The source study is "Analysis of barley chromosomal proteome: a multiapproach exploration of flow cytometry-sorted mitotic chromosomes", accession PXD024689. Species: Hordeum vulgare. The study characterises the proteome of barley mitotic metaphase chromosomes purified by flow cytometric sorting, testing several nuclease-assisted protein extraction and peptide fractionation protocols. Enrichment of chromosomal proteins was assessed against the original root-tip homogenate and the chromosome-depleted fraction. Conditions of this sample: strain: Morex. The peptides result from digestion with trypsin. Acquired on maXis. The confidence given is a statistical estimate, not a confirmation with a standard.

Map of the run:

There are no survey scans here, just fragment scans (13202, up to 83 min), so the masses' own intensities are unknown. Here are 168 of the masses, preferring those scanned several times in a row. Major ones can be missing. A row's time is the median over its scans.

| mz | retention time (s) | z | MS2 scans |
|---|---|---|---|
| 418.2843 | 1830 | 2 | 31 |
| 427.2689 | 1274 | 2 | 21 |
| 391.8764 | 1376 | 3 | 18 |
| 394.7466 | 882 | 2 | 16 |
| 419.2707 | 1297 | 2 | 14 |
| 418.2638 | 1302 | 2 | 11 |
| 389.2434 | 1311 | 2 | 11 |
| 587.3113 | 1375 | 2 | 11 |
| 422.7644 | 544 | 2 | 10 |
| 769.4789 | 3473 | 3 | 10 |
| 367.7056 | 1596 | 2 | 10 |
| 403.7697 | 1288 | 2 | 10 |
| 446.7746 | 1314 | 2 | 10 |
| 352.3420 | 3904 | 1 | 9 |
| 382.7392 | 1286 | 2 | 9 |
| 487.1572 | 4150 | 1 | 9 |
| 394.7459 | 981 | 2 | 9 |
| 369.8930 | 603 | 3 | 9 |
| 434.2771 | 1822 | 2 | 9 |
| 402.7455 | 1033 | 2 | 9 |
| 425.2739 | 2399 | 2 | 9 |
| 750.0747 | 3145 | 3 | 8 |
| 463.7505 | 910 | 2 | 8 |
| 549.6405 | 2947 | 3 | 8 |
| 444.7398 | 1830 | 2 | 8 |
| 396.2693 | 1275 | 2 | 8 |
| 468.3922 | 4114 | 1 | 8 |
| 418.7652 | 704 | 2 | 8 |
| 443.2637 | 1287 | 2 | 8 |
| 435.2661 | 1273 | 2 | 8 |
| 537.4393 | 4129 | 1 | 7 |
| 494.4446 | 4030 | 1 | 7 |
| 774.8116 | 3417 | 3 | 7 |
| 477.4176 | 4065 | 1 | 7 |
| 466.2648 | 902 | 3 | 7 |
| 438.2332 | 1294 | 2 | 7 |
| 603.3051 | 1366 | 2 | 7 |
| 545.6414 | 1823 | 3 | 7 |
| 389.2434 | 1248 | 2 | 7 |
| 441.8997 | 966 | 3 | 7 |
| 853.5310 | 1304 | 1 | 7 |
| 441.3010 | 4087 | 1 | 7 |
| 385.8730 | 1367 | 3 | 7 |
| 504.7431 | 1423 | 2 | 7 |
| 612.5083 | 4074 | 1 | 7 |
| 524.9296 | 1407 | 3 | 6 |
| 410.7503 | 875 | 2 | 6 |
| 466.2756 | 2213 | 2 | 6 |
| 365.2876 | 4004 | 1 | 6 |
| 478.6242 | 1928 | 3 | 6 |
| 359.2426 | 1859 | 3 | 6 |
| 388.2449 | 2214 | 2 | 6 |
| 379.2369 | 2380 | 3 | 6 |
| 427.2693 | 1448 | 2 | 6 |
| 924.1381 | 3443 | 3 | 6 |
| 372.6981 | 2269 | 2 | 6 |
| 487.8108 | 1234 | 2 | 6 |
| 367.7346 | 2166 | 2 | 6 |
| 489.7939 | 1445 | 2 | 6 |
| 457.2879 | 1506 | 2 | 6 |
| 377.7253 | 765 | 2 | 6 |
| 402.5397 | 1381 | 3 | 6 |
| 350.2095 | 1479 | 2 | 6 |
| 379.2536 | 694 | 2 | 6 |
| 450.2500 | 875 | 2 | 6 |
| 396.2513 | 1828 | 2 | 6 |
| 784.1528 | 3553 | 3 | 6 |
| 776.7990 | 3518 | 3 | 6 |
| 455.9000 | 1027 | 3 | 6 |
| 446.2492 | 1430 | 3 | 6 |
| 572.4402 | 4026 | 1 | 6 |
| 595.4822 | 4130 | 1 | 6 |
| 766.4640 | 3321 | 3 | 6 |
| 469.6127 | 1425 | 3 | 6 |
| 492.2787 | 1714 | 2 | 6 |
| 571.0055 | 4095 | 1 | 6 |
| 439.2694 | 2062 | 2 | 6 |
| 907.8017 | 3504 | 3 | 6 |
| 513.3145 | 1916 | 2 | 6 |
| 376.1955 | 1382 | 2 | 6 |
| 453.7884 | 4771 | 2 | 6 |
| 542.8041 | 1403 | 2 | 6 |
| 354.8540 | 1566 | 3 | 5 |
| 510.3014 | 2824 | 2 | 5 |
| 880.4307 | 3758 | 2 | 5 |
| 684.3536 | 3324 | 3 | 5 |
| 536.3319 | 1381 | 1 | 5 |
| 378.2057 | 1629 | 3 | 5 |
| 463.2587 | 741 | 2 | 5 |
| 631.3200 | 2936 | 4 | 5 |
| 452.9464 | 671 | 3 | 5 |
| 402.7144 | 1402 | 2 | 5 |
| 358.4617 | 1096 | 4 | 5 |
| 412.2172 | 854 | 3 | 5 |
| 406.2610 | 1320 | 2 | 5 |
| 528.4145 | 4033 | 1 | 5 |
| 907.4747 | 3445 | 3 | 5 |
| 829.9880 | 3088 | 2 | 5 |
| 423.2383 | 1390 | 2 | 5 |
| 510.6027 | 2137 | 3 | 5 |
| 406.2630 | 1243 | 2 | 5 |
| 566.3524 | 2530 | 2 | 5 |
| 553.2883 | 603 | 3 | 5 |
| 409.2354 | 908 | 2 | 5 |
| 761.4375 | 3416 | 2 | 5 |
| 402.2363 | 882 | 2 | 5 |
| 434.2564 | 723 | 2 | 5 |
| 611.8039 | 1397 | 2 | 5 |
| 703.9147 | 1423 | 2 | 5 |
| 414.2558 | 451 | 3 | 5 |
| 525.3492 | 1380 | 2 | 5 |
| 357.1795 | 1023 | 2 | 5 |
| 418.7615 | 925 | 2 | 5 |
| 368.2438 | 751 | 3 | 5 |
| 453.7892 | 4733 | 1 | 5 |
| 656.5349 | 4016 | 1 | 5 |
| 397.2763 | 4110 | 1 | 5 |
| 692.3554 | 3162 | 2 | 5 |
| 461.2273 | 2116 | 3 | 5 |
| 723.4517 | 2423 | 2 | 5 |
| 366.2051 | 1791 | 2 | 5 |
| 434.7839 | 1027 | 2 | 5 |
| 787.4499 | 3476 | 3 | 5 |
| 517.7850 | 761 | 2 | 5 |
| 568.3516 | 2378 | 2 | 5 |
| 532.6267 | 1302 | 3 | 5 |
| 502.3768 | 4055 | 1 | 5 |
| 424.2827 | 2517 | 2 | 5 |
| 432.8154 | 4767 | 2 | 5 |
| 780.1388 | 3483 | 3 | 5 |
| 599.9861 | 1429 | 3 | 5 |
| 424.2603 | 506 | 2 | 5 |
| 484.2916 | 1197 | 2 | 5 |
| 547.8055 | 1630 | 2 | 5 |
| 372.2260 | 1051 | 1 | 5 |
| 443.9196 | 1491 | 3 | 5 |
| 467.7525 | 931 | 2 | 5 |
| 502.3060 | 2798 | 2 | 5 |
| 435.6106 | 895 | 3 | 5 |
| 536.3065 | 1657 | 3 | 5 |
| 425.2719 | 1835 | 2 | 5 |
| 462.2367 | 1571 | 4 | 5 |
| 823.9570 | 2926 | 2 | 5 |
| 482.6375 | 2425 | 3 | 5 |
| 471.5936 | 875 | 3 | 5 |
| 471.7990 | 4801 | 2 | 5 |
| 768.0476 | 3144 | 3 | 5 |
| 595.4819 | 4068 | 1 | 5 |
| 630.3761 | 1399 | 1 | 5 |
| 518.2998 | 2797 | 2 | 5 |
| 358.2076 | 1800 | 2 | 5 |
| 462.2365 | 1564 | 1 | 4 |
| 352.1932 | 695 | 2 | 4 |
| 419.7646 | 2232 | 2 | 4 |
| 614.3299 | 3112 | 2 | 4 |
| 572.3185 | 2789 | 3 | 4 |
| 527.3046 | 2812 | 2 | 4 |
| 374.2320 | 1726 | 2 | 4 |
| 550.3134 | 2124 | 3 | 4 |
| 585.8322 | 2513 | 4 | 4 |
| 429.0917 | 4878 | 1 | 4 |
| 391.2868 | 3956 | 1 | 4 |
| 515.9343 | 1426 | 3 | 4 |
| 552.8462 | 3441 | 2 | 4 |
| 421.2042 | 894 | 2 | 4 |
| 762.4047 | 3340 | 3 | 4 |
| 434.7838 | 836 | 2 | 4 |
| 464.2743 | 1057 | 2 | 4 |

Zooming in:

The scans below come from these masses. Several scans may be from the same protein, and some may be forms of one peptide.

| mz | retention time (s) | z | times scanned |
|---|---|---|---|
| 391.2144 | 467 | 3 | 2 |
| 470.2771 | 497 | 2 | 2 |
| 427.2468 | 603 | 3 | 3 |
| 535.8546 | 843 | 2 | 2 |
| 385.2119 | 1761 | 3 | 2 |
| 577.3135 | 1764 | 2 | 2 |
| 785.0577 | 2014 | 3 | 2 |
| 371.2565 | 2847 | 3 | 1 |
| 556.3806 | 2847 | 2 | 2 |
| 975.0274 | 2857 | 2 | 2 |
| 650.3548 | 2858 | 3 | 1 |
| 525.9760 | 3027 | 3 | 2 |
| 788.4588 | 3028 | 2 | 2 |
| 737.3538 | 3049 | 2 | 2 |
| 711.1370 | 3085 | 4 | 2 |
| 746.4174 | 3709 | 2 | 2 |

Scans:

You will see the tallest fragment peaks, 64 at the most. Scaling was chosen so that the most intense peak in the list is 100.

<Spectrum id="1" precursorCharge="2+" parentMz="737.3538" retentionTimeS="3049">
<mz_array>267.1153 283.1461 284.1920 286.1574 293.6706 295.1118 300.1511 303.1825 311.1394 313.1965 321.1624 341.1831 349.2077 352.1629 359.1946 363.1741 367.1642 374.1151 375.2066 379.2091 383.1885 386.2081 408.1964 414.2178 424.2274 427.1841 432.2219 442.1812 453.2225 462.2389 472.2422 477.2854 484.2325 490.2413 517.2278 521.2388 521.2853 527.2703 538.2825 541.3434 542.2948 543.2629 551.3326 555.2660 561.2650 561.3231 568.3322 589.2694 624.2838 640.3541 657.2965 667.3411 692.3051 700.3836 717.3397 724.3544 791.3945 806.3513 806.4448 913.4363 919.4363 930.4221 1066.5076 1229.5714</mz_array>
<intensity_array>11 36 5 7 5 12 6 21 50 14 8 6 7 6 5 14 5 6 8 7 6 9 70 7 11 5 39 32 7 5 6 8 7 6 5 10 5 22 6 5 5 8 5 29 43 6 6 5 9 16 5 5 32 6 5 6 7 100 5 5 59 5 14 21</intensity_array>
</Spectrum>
Leading candidate: LMYFLNMEEQR (prob. 99%)
Ion assignments: 303.1825 y2; 432.2219 y3; 561.2650 y4; 692.3051 y5; 806.3513 y6; 919.4363 y7; 1066.5076 y8; 1229.5714 y9; 408.1964 b3; 555.2660 b4; 913.4363 b7; 414.2178 y3-H2O; 527.2703 a4; 267.1153 internal MY-CO; 283.1461 internal YF-CO; 295.1118 internal MY; 311.1394 internal YF; 375.2066 internal FLN; 424.2274 internal YFL; 442.1812 internal MYF

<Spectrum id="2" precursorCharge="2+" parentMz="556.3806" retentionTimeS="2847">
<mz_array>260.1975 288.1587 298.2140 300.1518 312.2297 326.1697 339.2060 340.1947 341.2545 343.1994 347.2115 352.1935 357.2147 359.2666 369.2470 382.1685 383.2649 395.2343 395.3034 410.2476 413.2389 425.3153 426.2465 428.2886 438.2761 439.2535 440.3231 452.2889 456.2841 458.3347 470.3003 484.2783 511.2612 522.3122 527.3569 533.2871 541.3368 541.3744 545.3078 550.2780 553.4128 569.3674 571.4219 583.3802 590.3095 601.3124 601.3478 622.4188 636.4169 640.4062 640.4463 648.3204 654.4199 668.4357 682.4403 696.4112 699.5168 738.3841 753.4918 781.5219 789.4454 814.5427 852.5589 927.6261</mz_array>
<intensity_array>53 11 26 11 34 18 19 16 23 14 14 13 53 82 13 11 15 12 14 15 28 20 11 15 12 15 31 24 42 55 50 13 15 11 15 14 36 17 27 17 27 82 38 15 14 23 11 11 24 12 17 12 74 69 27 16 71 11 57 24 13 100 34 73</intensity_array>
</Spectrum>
Leading candidate: ALLDKLVVLK (prob. 99%)
Ion assignments: 260.1975 y2; 359.2666 y3; 458.3347 y4; 571.4219 y5; 699.5168 y6; 814.5427 y7; 927.6261 y8; 298.2140 b3; 413.2389 b4; 541.3368 b5; 654.4199 b6; 753.4918 b7; 852.5589 b8; 341.2545 y3-H2O; 440.3231 y4-H2O; 395.2343 b4-H2O; 636.4169 b6-H2O; 312.2297 internal LVV; 357.2147 internal LDK; 425.3153 internal LVVL; 456.2841 internal DKLV; 470.3003 internal LLDK

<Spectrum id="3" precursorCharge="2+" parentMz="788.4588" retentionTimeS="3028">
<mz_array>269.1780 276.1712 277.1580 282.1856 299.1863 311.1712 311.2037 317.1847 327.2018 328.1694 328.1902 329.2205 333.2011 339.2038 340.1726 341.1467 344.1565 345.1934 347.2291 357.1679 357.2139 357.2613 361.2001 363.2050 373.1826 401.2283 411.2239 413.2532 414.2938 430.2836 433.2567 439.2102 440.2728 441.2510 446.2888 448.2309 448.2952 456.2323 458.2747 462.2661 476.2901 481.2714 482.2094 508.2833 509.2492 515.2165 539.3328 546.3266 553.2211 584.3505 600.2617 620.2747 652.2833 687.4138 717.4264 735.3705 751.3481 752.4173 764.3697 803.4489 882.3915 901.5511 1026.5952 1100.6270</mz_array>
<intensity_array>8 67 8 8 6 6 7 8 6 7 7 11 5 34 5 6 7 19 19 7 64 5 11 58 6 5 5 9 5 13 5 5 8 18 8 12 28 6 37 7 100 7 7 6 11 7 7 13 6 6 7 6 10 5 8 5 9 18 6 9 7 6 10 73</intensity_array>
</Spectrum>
Leading candidate: FKSIPSIVELDSLK (prob. 90%)
Ion assignments: 347.2291 y3; 803.4489 y7; 1100.6270 y10; 276.1712 b2; 363.2050 b3; 476.2901 b4; 329.2205 y3-H2O; 345.1934 b3-H2O; 458.2747 b4-H2O; 448.2952 a4

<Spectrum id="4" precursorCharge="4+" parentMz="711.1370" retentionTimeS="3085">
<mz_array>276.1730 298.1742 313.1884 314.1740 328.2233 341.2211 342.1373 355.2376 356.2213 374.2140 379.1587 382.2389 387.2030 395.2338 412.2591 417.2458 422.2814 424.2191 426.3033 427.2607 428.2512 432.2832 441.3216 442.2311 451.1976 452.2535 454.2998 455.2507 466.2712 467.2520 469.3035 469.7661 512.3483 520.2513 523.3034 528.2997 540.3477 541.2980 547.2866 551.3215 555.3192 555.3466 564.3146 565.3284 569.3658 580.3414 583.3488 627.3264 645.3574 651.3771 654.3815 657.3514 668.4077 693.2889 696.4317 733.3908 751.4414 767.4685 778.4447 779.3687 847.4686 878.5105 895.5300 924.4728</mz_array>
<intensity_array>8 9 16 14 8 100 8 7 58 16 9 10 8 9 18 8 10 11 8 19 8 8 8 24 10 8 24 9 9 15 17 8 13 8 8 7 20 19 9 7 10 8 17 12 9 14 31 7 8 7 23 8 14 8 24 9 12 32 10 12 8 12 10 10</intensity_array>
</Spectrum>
Leading candidate: VQLLEIAQVPDEHVDEFKSIEKFK (prob. 90%)
Ion assignments: 422.2814 y3; 551.3215 y4; 751.4414 y6; 924.4728 y15++; 341.2211 b3; 454.2998 b4; 583.3488 b5; 696.4317 b6; 767.4685 b7; 895.5300 b8; 276.1730 y2-H2O; 627.3264 y10-NH3++; 565.3284 b5-H2O; 878.5105 b8-NH3; 313.1884 internal IAQ; 314.1740 internal EIA; 355.2376 internal QLL; 356.2213 internal LLE; 412.2591 internal IAQV; 427.2607 internal LEIA; 442.2311 internal EIAQ; 469.3035 internal LLEI; 693.2889 internal PDEHVD

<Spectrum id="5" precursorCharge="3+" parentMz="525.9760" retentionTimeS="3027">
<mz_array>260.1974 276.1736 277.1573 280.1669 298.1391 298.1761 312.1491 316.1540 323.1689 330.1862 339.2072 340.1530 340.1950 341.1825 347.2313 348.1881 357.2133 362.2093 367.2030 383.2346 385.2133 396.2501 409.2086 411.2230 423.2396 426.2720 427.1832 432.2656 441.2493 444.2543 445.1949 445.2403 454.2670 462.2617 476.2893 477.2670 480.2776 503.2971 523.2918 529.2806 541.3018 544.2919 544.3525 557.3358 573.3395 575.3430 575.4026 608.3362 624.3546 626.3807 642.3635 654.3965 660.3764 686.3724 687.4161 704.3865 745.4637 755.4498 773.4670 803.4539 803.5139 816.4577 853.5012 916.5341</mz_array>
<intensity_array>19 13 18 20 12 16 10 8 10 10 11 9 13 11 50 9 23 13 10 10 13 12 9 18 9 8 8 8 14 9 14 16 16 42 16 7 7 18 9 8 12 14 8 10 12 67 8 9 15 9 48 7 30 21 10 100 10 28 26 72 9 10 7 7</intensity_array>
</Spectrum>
The same neutral mass as scan 3, at another charge and at about the same time. The peaks in common include scan 3's b2, b4, y3 and y7.
Leading candidate: FKSIPSIVELDSLK (prob. 99%)
Ion assignments: 260.1974 y2; 347.2313 y3; 462.2617 y4; 575.3430 y5; 704.3865 y6; 803.4539 y7; 916.5341 y8; 276.1736 b2; 476.2893 b4; 573.3395 b5; 660.3764 b6; 773.4670 b7; 444.2543 y4-H2O; 445.2403 y4-NH3; 557.3358 y5-H2O; 686.3724 y6-H2O; 642.3635 b6-H2O; 755.4498 b7-H2O; 745.4637 a7; 280.1669 internal SIP-H2O; 298.1391 internal LDS-H2O; 298.1761 internal SIP; 316.1540 internal LDS; 385.2133 internal SIPS; 426.2720 internal KSIP; 445.1949 internal ELDS

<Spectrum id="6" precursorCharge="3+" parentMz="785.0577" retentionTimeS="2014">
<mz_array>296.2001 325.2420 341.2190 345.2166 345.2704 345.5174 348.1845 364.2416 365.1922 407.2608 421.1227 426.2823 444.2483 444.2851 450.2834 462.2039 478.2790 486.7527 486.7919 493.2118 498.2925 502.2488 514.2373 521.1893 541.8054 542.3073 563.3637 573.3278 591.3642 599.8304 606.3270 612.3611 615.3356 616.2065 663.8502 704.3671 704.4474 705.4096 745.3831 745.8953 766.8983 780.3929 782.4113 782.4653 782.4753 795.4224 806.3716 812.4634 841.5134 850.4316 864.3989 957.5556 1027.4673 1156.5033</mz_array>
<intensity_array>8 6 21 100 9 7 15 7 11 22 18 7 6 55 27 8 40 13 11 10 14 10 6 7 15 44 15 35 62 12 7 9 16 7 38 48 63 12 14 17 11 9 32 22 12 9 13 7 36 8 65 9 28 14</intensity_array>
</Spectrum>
Leading candidate: ILNHLIHNQNEYC(cam)MEVTPK (prob. 99%)
Ion assignments: 345.2166 y3; 444.2851 y4; 573.3278 y5; 704.3671 y6; 864.3989 y7; 1027.4673 y8; 514.2373 y8++; 1156.5033 y9; 341.2190 b3; 478.2790 b4; 591.3642 b5; 704.4474 b6; 841.5134 b7; 542.3073 b9++; 663.8502 b11++; 745.3831 b12++; 450.2834 a4; 365.1922 internal LNH; 421.1227 internal C(cam)ME

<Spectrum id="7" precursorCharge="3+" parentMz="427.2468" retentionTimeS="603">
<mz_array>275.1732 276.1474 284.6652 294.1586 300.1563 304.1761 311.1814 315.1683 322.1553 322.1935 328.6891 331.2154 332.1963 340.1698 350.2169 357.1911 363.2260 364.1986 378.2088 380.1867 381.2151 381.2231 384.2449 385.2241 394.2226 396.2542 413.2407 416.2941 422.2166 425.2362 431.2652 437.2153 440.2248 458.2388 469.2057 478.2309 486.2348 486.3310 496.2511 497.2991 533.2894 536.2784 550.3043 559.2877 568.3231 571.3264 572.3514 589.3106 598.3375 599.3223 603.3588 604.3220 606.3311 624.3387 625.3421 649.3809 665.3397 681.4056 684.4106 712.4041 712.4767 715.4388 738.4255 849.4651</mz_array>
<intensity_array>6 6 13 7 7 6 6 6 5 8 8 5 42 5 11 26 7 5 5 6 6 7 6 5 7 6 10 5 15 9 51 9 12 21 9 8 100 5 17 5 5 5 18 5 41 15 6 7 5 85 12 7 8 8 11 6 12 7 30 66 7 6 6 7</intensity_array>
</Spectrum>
Leading candidate: RAEELIHVGQK (prob. 99%)
Ion assignments: 275.1732 y2; 332.1963 y3; 431.2652 y4; 568.3231 y5; 284.6652 y5++; 681.4056 y6; 357.1911 b3; 486.2348 b4; 599.3223 b5; 712.4041 b6; 849.4651 b7; 425.2362 b7++; 315.1683 y3-NH3; 469.2057 b4-NH3; 458.2388 a4; 571.3264 a5; 684.4106 a6; 294.1586 internal HVG; 422.2166 internal HVGQ

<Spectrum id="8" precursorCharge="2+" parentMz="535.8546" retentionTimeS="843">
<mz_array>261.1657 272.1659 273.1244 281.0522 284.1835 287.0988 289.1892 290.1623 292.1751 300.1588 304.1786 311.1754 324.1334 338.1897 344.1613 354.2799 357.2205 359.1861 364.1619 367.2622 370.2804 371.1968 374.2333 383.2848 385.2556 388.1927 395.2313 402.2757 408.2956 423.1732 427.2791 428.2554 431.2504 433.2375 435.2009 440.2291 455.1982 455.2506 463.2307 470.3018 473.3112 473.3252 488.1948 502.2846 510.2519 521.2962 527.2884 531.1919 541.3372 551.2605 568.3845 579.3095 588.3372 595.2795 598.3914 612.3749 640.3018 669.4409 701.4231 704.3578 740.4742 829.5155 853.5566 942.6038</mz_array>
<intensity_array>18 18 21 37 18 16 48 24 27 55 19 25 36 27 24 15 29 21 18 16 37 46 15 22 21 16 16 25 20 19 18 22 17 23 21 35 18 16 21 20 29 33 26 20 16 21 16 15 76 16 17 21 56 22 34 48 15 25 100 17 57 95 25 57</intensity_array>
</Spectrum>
Leading candidate: KLKLDAIAAK (prob. 99%)
Ion assignments: 289.1892 y3; 402.2757 y4; 473.3112 y5; 588.3372 y6; 701.4231 y7; 829.5155 y8; 942.6038 y9; 370.2804 b3; 598.3914 b5; 669.4409 b6; 853.5566 b8; 427.2791 b8++; 272.1659 y3-NH3; 300.1588 internal LDA; 371.1968 internal DAIA; 428.2554 internal KLDA; 470.3018 internal LKLD

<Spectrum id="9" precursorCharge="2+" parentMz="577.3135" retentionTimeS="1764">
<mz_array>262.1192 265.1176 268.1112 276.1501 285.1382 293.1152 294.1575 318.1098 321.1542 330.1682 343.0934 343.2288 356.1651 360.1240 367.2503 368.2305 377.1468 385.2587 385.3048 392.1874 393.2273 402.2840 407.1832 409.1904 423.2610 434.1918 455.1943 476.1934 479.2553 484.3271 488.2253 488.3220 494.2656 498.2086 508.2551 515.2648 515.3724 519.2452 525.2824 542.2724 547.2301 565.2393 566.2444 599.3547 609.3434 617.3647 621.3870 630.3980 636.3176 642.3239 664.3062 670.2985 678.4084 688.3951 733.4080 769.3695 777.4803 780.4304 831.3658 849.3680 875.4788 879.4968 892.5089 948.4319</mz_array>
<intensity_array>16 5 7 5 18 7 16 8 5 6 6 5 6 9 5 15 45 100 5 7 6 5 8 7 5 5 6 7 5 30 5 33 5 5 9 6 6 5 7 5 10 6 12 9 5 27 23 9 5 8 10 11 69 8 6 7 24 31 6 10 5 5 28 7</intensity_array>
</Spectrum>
Leading candidate: NFDVGHVPLR (prob. 99%)
Ion assignments: 385.2587 y3; 484.3271 y4; 621.3870 y5; 678.4084 y6; 777.4803 y7; 892.5089 y8; 262.1192 b2; 377.1468 b3; 670.2985 b6; 769.3695 b7; 367.2503 y3-H2O; 368.2305 y3-NH3; 875.4788 y8-NH3; 360.1240 b3-NH3; 294.1575 internal VGH; 393.2273 internal VGHV

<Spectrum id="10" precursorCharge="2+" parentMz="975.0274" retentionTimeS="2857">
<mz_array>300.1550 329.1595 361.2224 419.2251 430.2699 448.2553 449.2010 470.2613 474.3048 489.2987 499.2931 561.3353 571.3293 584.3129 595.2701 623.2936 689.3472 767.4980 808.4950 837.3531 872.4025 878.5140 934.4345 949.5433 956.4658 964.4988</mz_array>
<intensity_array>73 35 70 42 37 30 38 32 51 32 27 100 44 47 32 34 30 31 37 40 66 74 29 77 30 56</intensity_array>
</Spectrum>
Leading candidate: LGEISENEKAGFISLVSR (prob. 90%)
Ion assignments: 361.2224 y3; 474.3048 y4; 561.3353 y5; 878.5140 y8; 949.5433 y9; 300.1550 b3; 872.4025 b8

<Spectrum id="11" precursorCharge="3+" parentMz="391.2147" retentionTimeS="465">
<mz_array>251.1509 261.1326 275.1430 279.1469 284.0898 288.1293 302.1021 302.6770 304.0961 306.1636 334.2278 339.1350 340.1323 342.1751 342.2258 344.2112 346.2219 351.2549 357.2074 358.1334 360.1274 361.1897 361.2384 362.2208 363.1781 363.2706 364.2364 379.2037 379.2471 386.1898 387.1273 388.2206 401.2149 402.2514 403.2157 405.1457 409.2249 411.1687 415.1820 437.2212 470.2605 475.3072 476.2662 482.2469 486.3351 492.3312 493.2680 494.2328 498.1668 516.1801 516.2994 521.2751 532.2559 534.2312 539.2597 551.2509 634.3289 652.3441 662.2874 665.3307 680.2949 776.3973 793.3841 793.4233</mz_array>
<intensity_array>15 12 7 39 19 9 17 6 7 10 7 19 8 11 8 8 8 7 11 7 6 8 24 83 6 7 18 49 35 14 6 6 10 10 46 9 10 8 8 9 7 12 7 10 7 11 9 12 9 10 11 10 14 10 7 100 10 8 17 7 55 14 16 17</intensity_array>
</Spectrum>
Leading candidate: KIHIEGDMTK (prob. 90%)
Ion assignments: 379.2037 y3; 494.2328 y4; 551.2509 y5; 680.2949 y6; 793.3841 y7; 379.2471 b3; 492.3312 b4; 793.4233 b7; 361.1897 y3-H2O; 662.2874 y6-H2O; 361.2384 b3-H2O; 362.2208 b3-NH3; 475.3072 b4-NH3; 302.6770 b5-NH3++; 776.3973 b7-NH3; 351.2549 a3; 251.1509 internal IH; 284.0898 internal EGD-H2O; 302.1021 internal EGD; 304.0961 internal GDM; 364.2364 internal IHI; 405.1457 internal GDMT; 415.1820 internal IEGD

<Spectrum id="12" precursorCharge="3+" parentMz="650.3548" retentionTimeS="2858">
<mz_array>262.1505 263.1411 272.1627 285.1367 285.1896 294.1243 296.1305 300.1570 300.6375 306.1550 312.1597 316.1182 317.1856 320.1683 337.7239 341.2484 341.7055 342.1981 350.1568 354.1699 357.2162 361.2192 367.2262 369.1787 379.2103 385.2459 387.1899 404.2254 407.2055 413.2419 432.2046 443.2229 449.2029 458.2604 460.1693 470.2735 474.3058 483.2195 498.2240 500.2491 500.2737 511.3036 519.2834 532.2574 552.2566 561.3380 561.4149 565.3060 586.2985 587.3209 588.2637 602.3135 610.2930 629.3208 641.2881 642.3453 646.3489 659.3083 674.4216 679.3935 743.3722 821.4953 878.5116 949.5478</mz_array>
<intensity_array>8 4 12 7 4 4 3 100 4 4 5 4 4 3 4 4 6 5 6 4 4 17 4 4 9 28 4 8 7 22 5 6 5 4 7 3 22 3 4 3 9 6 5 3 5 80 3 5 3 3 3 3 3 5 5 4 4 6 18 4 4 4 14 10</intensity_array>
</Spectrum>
The same neutral mass as scan 10, at another charge and at about the same time. The peaks in common include scan 10's b3, y3, y4, y5, y8 and y9.
Leading candidate: LGEISENEKAGFISLVSR (prob. 99%)
Ion assignments: 262.1505 y2; 361.2192 y3; 474.3058 y4; 561.3380 y5; 674.4216 y6; 821.4953 y7; 878.5116 y8; 949.5478 y9; 300.1570 b3; 413.2419 b4; 500.2737 b5; 629.3208 b6; 272.1627 a3; 385.2459 a4; 387.1899 internal GEIS; 460.1693 internal SENE

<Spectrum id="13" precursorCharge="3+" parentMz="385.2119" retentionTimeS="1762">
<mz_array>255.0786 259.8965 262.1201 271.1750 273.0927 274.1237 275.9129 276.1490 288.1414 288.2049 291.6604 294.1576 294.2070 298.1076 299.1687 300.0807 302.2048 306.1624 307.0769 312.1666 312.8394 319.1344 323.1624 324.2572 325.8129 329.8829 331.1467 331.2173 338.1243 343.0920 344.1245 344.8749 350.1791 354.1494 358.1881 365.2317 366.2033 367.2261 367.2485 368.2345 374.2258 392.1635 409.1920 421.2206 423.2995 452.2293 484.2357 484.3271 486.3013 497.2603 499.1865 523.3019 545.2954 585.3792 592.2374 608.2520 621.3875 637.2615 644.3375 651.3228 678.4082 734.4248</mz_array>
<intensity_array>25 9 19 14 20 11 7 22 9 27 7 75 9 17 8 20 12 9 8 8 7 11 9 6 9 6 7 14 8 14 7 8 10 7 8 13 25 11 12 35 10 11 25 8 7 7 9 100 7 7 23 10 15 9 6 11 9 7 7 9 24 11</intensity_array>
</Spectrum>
The same neutral mass as scan 9, at another charge and at about the same time. Recurring here: that scan's b2, y4, y5 and y6.
Leading candidate: NFDVGHVPLR (prob. 99%)
Ion assignments: 288.2049 y2; 484.3271 y4; 621.3875 y5; 678.4082 y6; 262.1201 b2; 271.1750 y2-NH3; 367.2485 y3-H2O; 368.2345 y3-NH3; 294.1576 internal VGH

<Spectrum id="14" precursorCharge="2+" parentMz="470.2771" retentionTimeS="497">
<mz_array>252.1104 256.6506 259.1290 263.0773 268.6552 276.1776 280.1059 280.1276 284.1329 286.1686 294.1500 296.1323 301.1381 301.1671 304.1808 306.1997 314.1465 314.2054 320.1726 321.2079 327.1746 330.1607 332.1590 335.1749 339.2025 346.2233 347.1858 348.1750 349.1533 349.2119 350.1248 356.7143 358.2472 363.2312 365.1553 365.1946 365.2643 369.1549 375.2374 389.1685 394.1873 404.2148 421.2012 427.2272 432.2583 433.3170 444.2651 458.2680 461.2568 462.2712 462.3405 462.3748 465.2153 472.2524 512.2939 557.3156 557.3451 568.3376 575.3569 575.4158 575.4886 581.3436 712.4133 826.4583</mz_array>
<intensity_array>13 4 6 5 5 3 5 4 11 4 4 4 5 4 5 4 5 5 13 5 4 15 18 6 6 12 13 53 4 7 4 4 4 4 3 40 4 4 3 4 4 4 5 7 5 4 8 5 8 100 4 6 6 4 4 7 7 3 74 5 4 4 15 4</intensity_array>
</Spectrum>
Leading candidate: INHLLSSR (prob. 95%)
Ion assignments: 462.2712 y4; 575.3569 y5; 712.4133 y6; 356.7143 y6++; 826.4583 y7; 365.1946 b3; 332.1590 y3-NH3; 444.2651 y4-H2O; 557.3451 y5-H2O; 347.1858 b3-H2O; 348.1750 b3-NH3; 461.2568 b4-NH3; 252.1104 internal NH

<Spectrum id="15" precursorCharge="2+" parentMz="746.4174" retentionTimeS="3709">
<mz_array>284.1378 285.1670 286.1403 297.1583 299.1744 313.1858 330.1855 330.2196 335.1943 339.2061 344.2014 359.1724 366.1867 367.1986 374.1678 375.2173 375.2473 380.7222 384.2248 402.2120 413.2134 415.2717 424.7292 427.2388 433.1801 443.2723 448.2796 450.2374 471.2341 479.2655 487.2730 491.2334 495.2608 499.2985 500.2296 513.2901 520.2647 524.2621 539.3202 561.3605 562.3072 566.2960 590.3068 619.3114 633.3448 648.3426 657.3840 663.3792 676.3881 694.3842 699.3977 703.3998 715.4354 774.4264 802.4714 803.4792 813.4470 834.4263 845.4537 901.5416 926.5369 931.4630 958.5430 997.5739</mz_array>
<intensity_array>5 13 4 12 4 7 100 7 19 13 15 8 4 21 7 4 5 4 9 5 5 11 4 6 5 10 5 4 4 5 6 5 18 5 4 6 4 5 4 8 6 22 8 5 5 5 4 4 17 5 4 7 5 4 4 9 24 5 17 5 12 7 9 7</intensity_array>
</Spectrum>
Leading candidate: (pyro)-QAALQALHDLITSK (prob. 99%)
Ion assignments: 335.1943 y3; 448.2796 y4; 561.3605 y5; 676.3881 y6; 813.4470 y7; 926.5369 y8; 997.5739 y9; 367.1986 b4; 495.2608 b5; 566.2960 b6; 931.4630 b9; 339.2061 a4; 313.1858 internal ALQ; 384.2248 internal AALQ; 479.2655 internal LHDL

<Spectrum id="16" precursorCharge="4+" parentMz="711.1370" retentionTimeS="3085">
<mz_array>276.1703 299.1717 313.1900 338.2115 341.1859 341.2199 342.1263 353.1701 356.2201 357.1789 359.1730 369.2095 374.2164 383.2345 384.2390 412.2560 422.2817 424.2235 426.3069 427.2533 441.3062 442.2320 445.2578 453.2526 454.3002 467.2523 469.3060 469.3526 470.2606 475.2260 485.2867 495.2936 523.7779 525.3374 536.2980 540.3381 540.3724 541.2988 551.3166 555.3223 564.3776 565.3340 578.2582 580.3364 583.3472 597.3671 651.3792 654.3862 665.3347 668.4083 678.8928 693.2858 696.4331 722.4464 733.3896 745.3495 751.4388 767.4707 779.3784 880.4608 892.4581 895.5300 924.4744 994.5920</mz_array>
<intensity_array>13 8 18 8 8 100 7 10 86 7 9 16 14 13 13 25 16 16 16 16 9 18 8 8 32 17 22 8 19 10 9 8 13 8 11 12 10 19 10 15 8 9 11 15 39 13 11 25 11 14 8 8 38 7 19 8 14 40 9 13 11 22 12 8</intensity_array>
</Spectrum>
The same precursor as scan 4 and at about the same time. Recurring here: that scan's b5, b6, b7, b8, y3, y4, y6 and y15++.
Leading candidate: VQLLEIAQVPDEHVDEFKSIEKFK (prob. 90%)
Ion assignments: 422.2817 y3; 551.3166 y4; 751.4388 y6; 424.2235 y10+++; 924.4744 y15++; 341.2199 b3; 454.3002 b4; 583.3472 b5; 696.4331 b6; 767.4707 b7; 895.5300 b8; 994.5920 b9; 276.1703 y2-H2O; 565.3340 b5-H2O; 426.3069 a4; 299.1717 internal AQV; 313.1900 internal IAQ; 338.2115 internal LLE-H2O; 356.2201 internal LLE; 412.2560 internal IAQV; 442.2320 internal EIAQ; 469.3060 internal LLEI; 578.2582 internal PDEHV; 693.2858 internal PDEHVD

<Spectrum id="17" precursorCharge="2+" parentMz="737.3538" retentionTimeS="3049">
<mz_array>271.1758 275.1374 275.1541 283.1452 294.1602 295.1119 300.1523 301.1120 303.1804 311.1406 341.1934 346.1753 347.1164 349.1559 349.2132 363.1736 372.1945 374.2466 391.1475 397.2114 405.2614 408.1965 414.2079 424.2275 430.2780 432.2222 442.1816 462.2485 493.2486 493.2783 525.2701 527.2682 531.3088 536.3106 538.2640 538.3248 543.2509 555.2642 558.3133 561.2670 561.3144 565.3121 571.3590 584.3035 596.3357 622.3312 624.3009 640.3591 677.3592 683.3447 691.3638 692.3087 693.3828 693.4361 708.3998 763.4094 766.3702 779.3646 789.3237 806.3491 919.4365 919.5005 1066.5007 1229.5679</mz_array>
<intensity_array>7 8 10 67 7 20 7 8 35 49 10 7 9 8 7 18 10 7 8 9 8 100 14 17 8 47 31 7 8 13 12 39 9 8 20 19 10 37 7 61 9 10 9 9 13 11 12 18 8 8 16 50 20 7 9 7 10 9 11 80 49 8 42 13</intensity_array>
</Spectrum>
Same precursor as scan 1 and at about the same time. The peaks in common include scan 1's y2, y3, y4, y5, y6, y7, y8 and y9.
Leading candidate: LMYFLNMEEQR (prob. 99%)
Ion assignments: 303.1804 y2; 432.2222 y3; 561.2670 y4; 692.3087 y5; 806.3491 y6; 919.4365 y7; 1066.5007 y8; 1229.5679 y9; 408.1965 b3; 555.2642 b4; 414.2079 y3-H2O; 543.2509 y4-H2O; 789.3237 y6-NH3; 527.2682 a4; 283.1452 internal YF-CO; 295.1119 internal MY; 311.1406 internal YF; 424.2275 internal YFL; 442.1816 internal MYF

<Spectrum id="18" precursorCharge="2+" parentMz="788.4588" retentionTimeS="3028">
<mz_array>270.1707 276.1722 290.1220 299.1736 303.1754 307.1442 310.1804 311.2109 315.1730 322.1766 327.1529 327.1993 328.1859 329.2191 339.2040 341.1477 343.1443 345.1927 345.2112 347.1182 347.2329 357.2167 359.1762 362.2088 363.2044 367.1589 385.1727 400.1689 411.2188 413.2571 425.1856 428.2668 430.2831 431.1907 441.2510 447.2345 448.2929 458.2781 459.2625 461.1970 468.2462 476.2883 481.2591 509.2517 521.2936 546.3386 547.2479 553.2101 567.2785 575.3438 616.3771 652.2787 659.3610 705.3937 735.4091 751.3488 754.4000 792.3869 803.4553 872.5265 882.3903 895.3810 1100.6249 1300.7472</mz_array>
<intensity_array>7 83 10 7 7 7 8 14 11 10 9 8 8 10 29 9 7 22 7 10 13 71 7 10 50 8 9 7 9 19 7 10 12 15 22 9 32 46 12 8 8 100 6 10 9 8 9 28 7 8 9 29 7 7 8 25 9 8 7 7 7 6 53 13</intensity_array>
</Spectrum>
Same precursor as scan 3 and at about the same time. Recurring here: scan 3's b2, b3, b4, y3, y7 and y10.
Leading candidate: FKSIPSIVELDSLK (prob. 99%)
Ion assignments: 347.2329 y3; 575.3438 y5; 803.4553 y7; 1100.6249 y10; 1300.7472 y12; 276.1722 b2; 363.2044 b3; 476.2883 b4; 872.5265 b8; 329.2191 y3-H2O; 345.1927 b3-H2O; 458.2781 b4-H2O; 459.2625 b4-NH3; 448.2929 a4

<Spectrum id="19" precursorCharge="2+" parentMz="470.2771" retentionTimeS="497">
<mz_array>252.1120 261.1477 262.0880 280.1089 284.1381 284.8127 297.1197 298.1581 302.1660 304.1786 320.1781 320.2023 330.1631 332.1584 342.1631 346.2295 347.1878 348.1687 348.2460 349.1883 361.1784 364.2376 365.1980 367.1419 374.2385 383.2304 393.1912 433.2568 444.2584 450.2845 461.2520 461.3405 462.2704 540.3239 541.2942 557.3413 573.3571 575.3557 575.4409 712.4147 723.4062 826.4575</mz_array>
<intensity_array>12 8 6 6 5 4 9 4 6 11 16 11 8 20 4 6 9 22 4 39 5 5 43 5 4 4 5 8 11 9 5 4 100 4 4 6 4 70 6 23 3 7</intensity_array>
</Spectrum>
The same precursor as scan 14 and at about the same time. The peaks in common include that scan's b3, y4, y5, y6 and y7.
Leading candidate: INHLLSSR (prob. 99%)
Ion assignments: 349.1883 y3; 462.2704 y4; 575.3557 y5; 712.4147 y6; 826.4575 y7; 365.1980 b3; 332.1584 y3-NH3; 444.2584 y4-H2O; 557.3413 y5-H2O; 347.1878 b3-H2O; 348.1687 b3-NH3; 461.2520 b4-NH3; 573.3571 b5-H2O; 252.1120 internal NH; 364.2376 internal HLL

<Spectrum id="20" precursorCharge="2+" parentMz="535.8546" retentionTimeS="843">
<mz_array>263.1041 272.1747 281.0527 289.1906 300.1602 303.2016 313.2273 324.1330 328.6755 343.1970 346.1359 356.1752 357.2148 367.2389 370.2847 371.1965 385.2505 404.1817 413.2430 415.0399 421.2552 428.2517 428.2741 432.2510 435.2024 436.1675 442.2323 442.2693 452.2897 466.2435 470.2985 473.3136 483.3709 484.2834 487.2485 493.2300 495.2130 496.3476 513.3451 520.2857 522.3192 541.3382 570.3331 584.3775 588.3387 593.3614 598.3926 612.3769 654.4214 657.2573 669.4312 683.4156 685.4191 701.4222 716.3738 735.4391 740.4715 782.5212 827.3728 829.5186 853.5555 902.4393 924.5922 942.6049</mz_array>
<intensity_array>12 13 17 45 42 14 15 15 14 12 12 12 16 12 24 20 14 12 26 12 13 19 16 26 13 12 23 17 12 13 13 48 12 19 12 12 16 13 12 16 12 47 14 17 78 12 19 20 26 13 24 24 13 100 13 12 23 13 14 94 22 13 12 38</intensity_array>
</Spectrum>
The same precursor as scan 8 and at about the same time. Shared peaks include that scan's b6, b8, y3, y5, y6, y7, y8 and y9.
Leading candidate: KLKLDAIAAK (prob. 99%)
Ion assignments: 289.1906 y3; 473.3136 y5; 588.3387 y6; 701.4222 y7; 829.5186 y8; 942.6049 y9; 370.2847 b3; 483.3709 b4; 598.3926 b5; 669.4312 b6; 782.5212 b7; 853.5555 b8; 924.5922 b9; 385.2505 y4-NH3; 570.3331 y6-H2O; 683.4156 y7-H2O; 357.2148 internal KLD; 371.1965 internal DAIA; 413.2430 internal LDAI; 428.2517 internal KLDA; 470.2985 internal LKLD

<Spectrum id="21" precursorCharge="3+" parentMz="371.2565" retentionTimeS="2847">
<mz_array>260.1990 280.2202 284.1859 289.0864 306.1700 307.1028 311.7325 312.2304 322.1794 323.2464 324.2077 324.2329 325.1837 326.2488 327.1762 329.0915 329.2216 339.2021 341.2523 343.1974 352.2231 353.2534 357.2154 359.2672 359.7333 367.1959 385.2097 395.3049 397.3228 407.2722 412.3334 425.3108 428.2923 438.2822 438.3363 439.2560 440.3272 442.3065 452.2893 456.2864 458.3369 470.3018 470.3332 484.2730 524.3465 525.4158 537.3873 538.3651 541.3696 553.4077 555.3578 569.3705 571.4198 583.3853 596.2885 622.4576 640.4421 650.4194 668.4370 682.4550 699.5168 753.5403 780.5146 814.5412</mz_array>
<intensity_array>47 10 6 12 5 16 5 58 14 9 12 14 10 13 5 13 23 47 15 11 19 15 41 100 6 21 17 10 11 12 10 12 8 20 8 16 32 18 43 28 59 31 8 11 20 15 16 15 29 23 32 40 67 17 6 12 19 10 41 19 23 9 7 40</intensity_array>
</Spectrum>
Same neutral mass as scan 2, in a different charge state and at about the same time. Recurring here: that scan's y2, y3, y4, y5, y6 and y7.
Leading candidate: ALLDKLVVLK (prob. 99%)
Ion assignments: 260.1990 y2; 359.2672 y3; 458.3369 y4; 571.4198 y5; 699.5168 y6; 814.5412 y7; 440.3272 y4-H2O; 312.2304 internal LVV; 357.2154 internal LDK; 456.2864 internal DKLV; 470.3018 internal LLDK

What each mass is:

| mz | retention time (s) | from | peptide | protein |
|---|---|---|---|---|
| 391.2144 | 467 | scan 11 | KIHIEGDMTK | Eukaryotic translation initiation factor 3 subunit A (A0A8I6XA89) |
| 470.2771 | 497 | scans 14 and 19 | INHLLSSR | Eukaryotic translation initiation factor 3 subunit A (A0A8I6XA89) |
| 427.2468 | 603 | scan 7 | RAEELIHVGQK | Eukaryotic translation initiation factor 3 subunit A (A0A8I6XA89) |
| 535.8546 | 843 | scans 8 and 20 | KLKLDAIAAK | Eukaryotic translation initiation factor 3 subunit A (A0A8I6XA89) |
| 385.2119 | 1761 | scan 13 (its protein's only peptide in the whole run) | NFDVGHVPLR | Methionine aminopeptidase 2 (A0A287WL23) (rests on one peptide) |
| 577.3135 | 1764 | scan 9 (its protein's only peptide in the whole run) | NFDVGHVPLR | Methionine aminopeptidase 2 (A0A287WL23) (rests on one peptide) |
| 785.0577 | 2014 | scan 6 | ILNHLIHNQNEYC(cam)MEVTPK | UTP--glucose-1-phosphate uridylyltransferase (Q43772) |
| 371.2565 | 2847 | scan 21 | ALLDKLVVLK | UTP--glucose-1-phosphate uridylyltransferase (Q43772) |
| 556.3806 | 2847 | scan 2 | ALLDKLVVLK | UTP--glucose-1-phosphate uridylyltransferase (Q43772) |
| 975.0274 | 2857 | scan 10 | LGEISENEKAGFISLVSR | UTP--glucose-1-phosphate uridylyltransferase (Q43772) |
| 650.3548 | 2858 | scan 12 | LGEISENEKAGFISLVSR | UTP--glucose-1-phosphate uridylyltransferase (Q43772) |
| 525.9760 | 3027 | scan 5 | FKSIPSIVELDSLK | UTP--glucose-1-phosphate uridylyltransferase (Q43772) |
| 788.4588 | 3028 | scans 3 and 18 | FKSIPSIVELDSLK | UTP--glucose-1-phosphate uridylyltransferase (Q43772) |
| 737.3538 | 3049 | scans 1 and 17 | LMYFLNMEEQR | Eukaryotic translation initiation factor 3 subunit A (A0A8I6XA89) |
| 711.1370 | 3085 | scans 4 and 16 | VQLLEIAQVPDEHVDEFKSIEKFK | UTP--glucose-1-phosphate uridylyltransferase (Q43772) |
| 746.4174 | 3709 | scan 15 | (pyro)-QAALQALHDLITSK | Eukaryotic translation initiation factor 3 subunit A (A0A8I6XA89) |

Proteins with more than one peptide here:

- Scans 1, 7, 8, 11, 14, 15, 17, 19 and 20: 6 peptides of Eukaryotic translation initiation factor 3 subunit A (LOC123442514, A0A8I6XA89). These scans cover residues 13-37, 648-657, 774-781, 791-801 and 828-837 of its 1011 residues.
- Scans 2, 3, 4, 5, 6, 10, 12, 16, 18 and 21: 5 peptides of UTP--glucose-1-phosphate uridylyltransferase (Q43772). These scans cover residues 22-39, 79-88, 236-254, 271-294 and 414-427 of its 473 residues.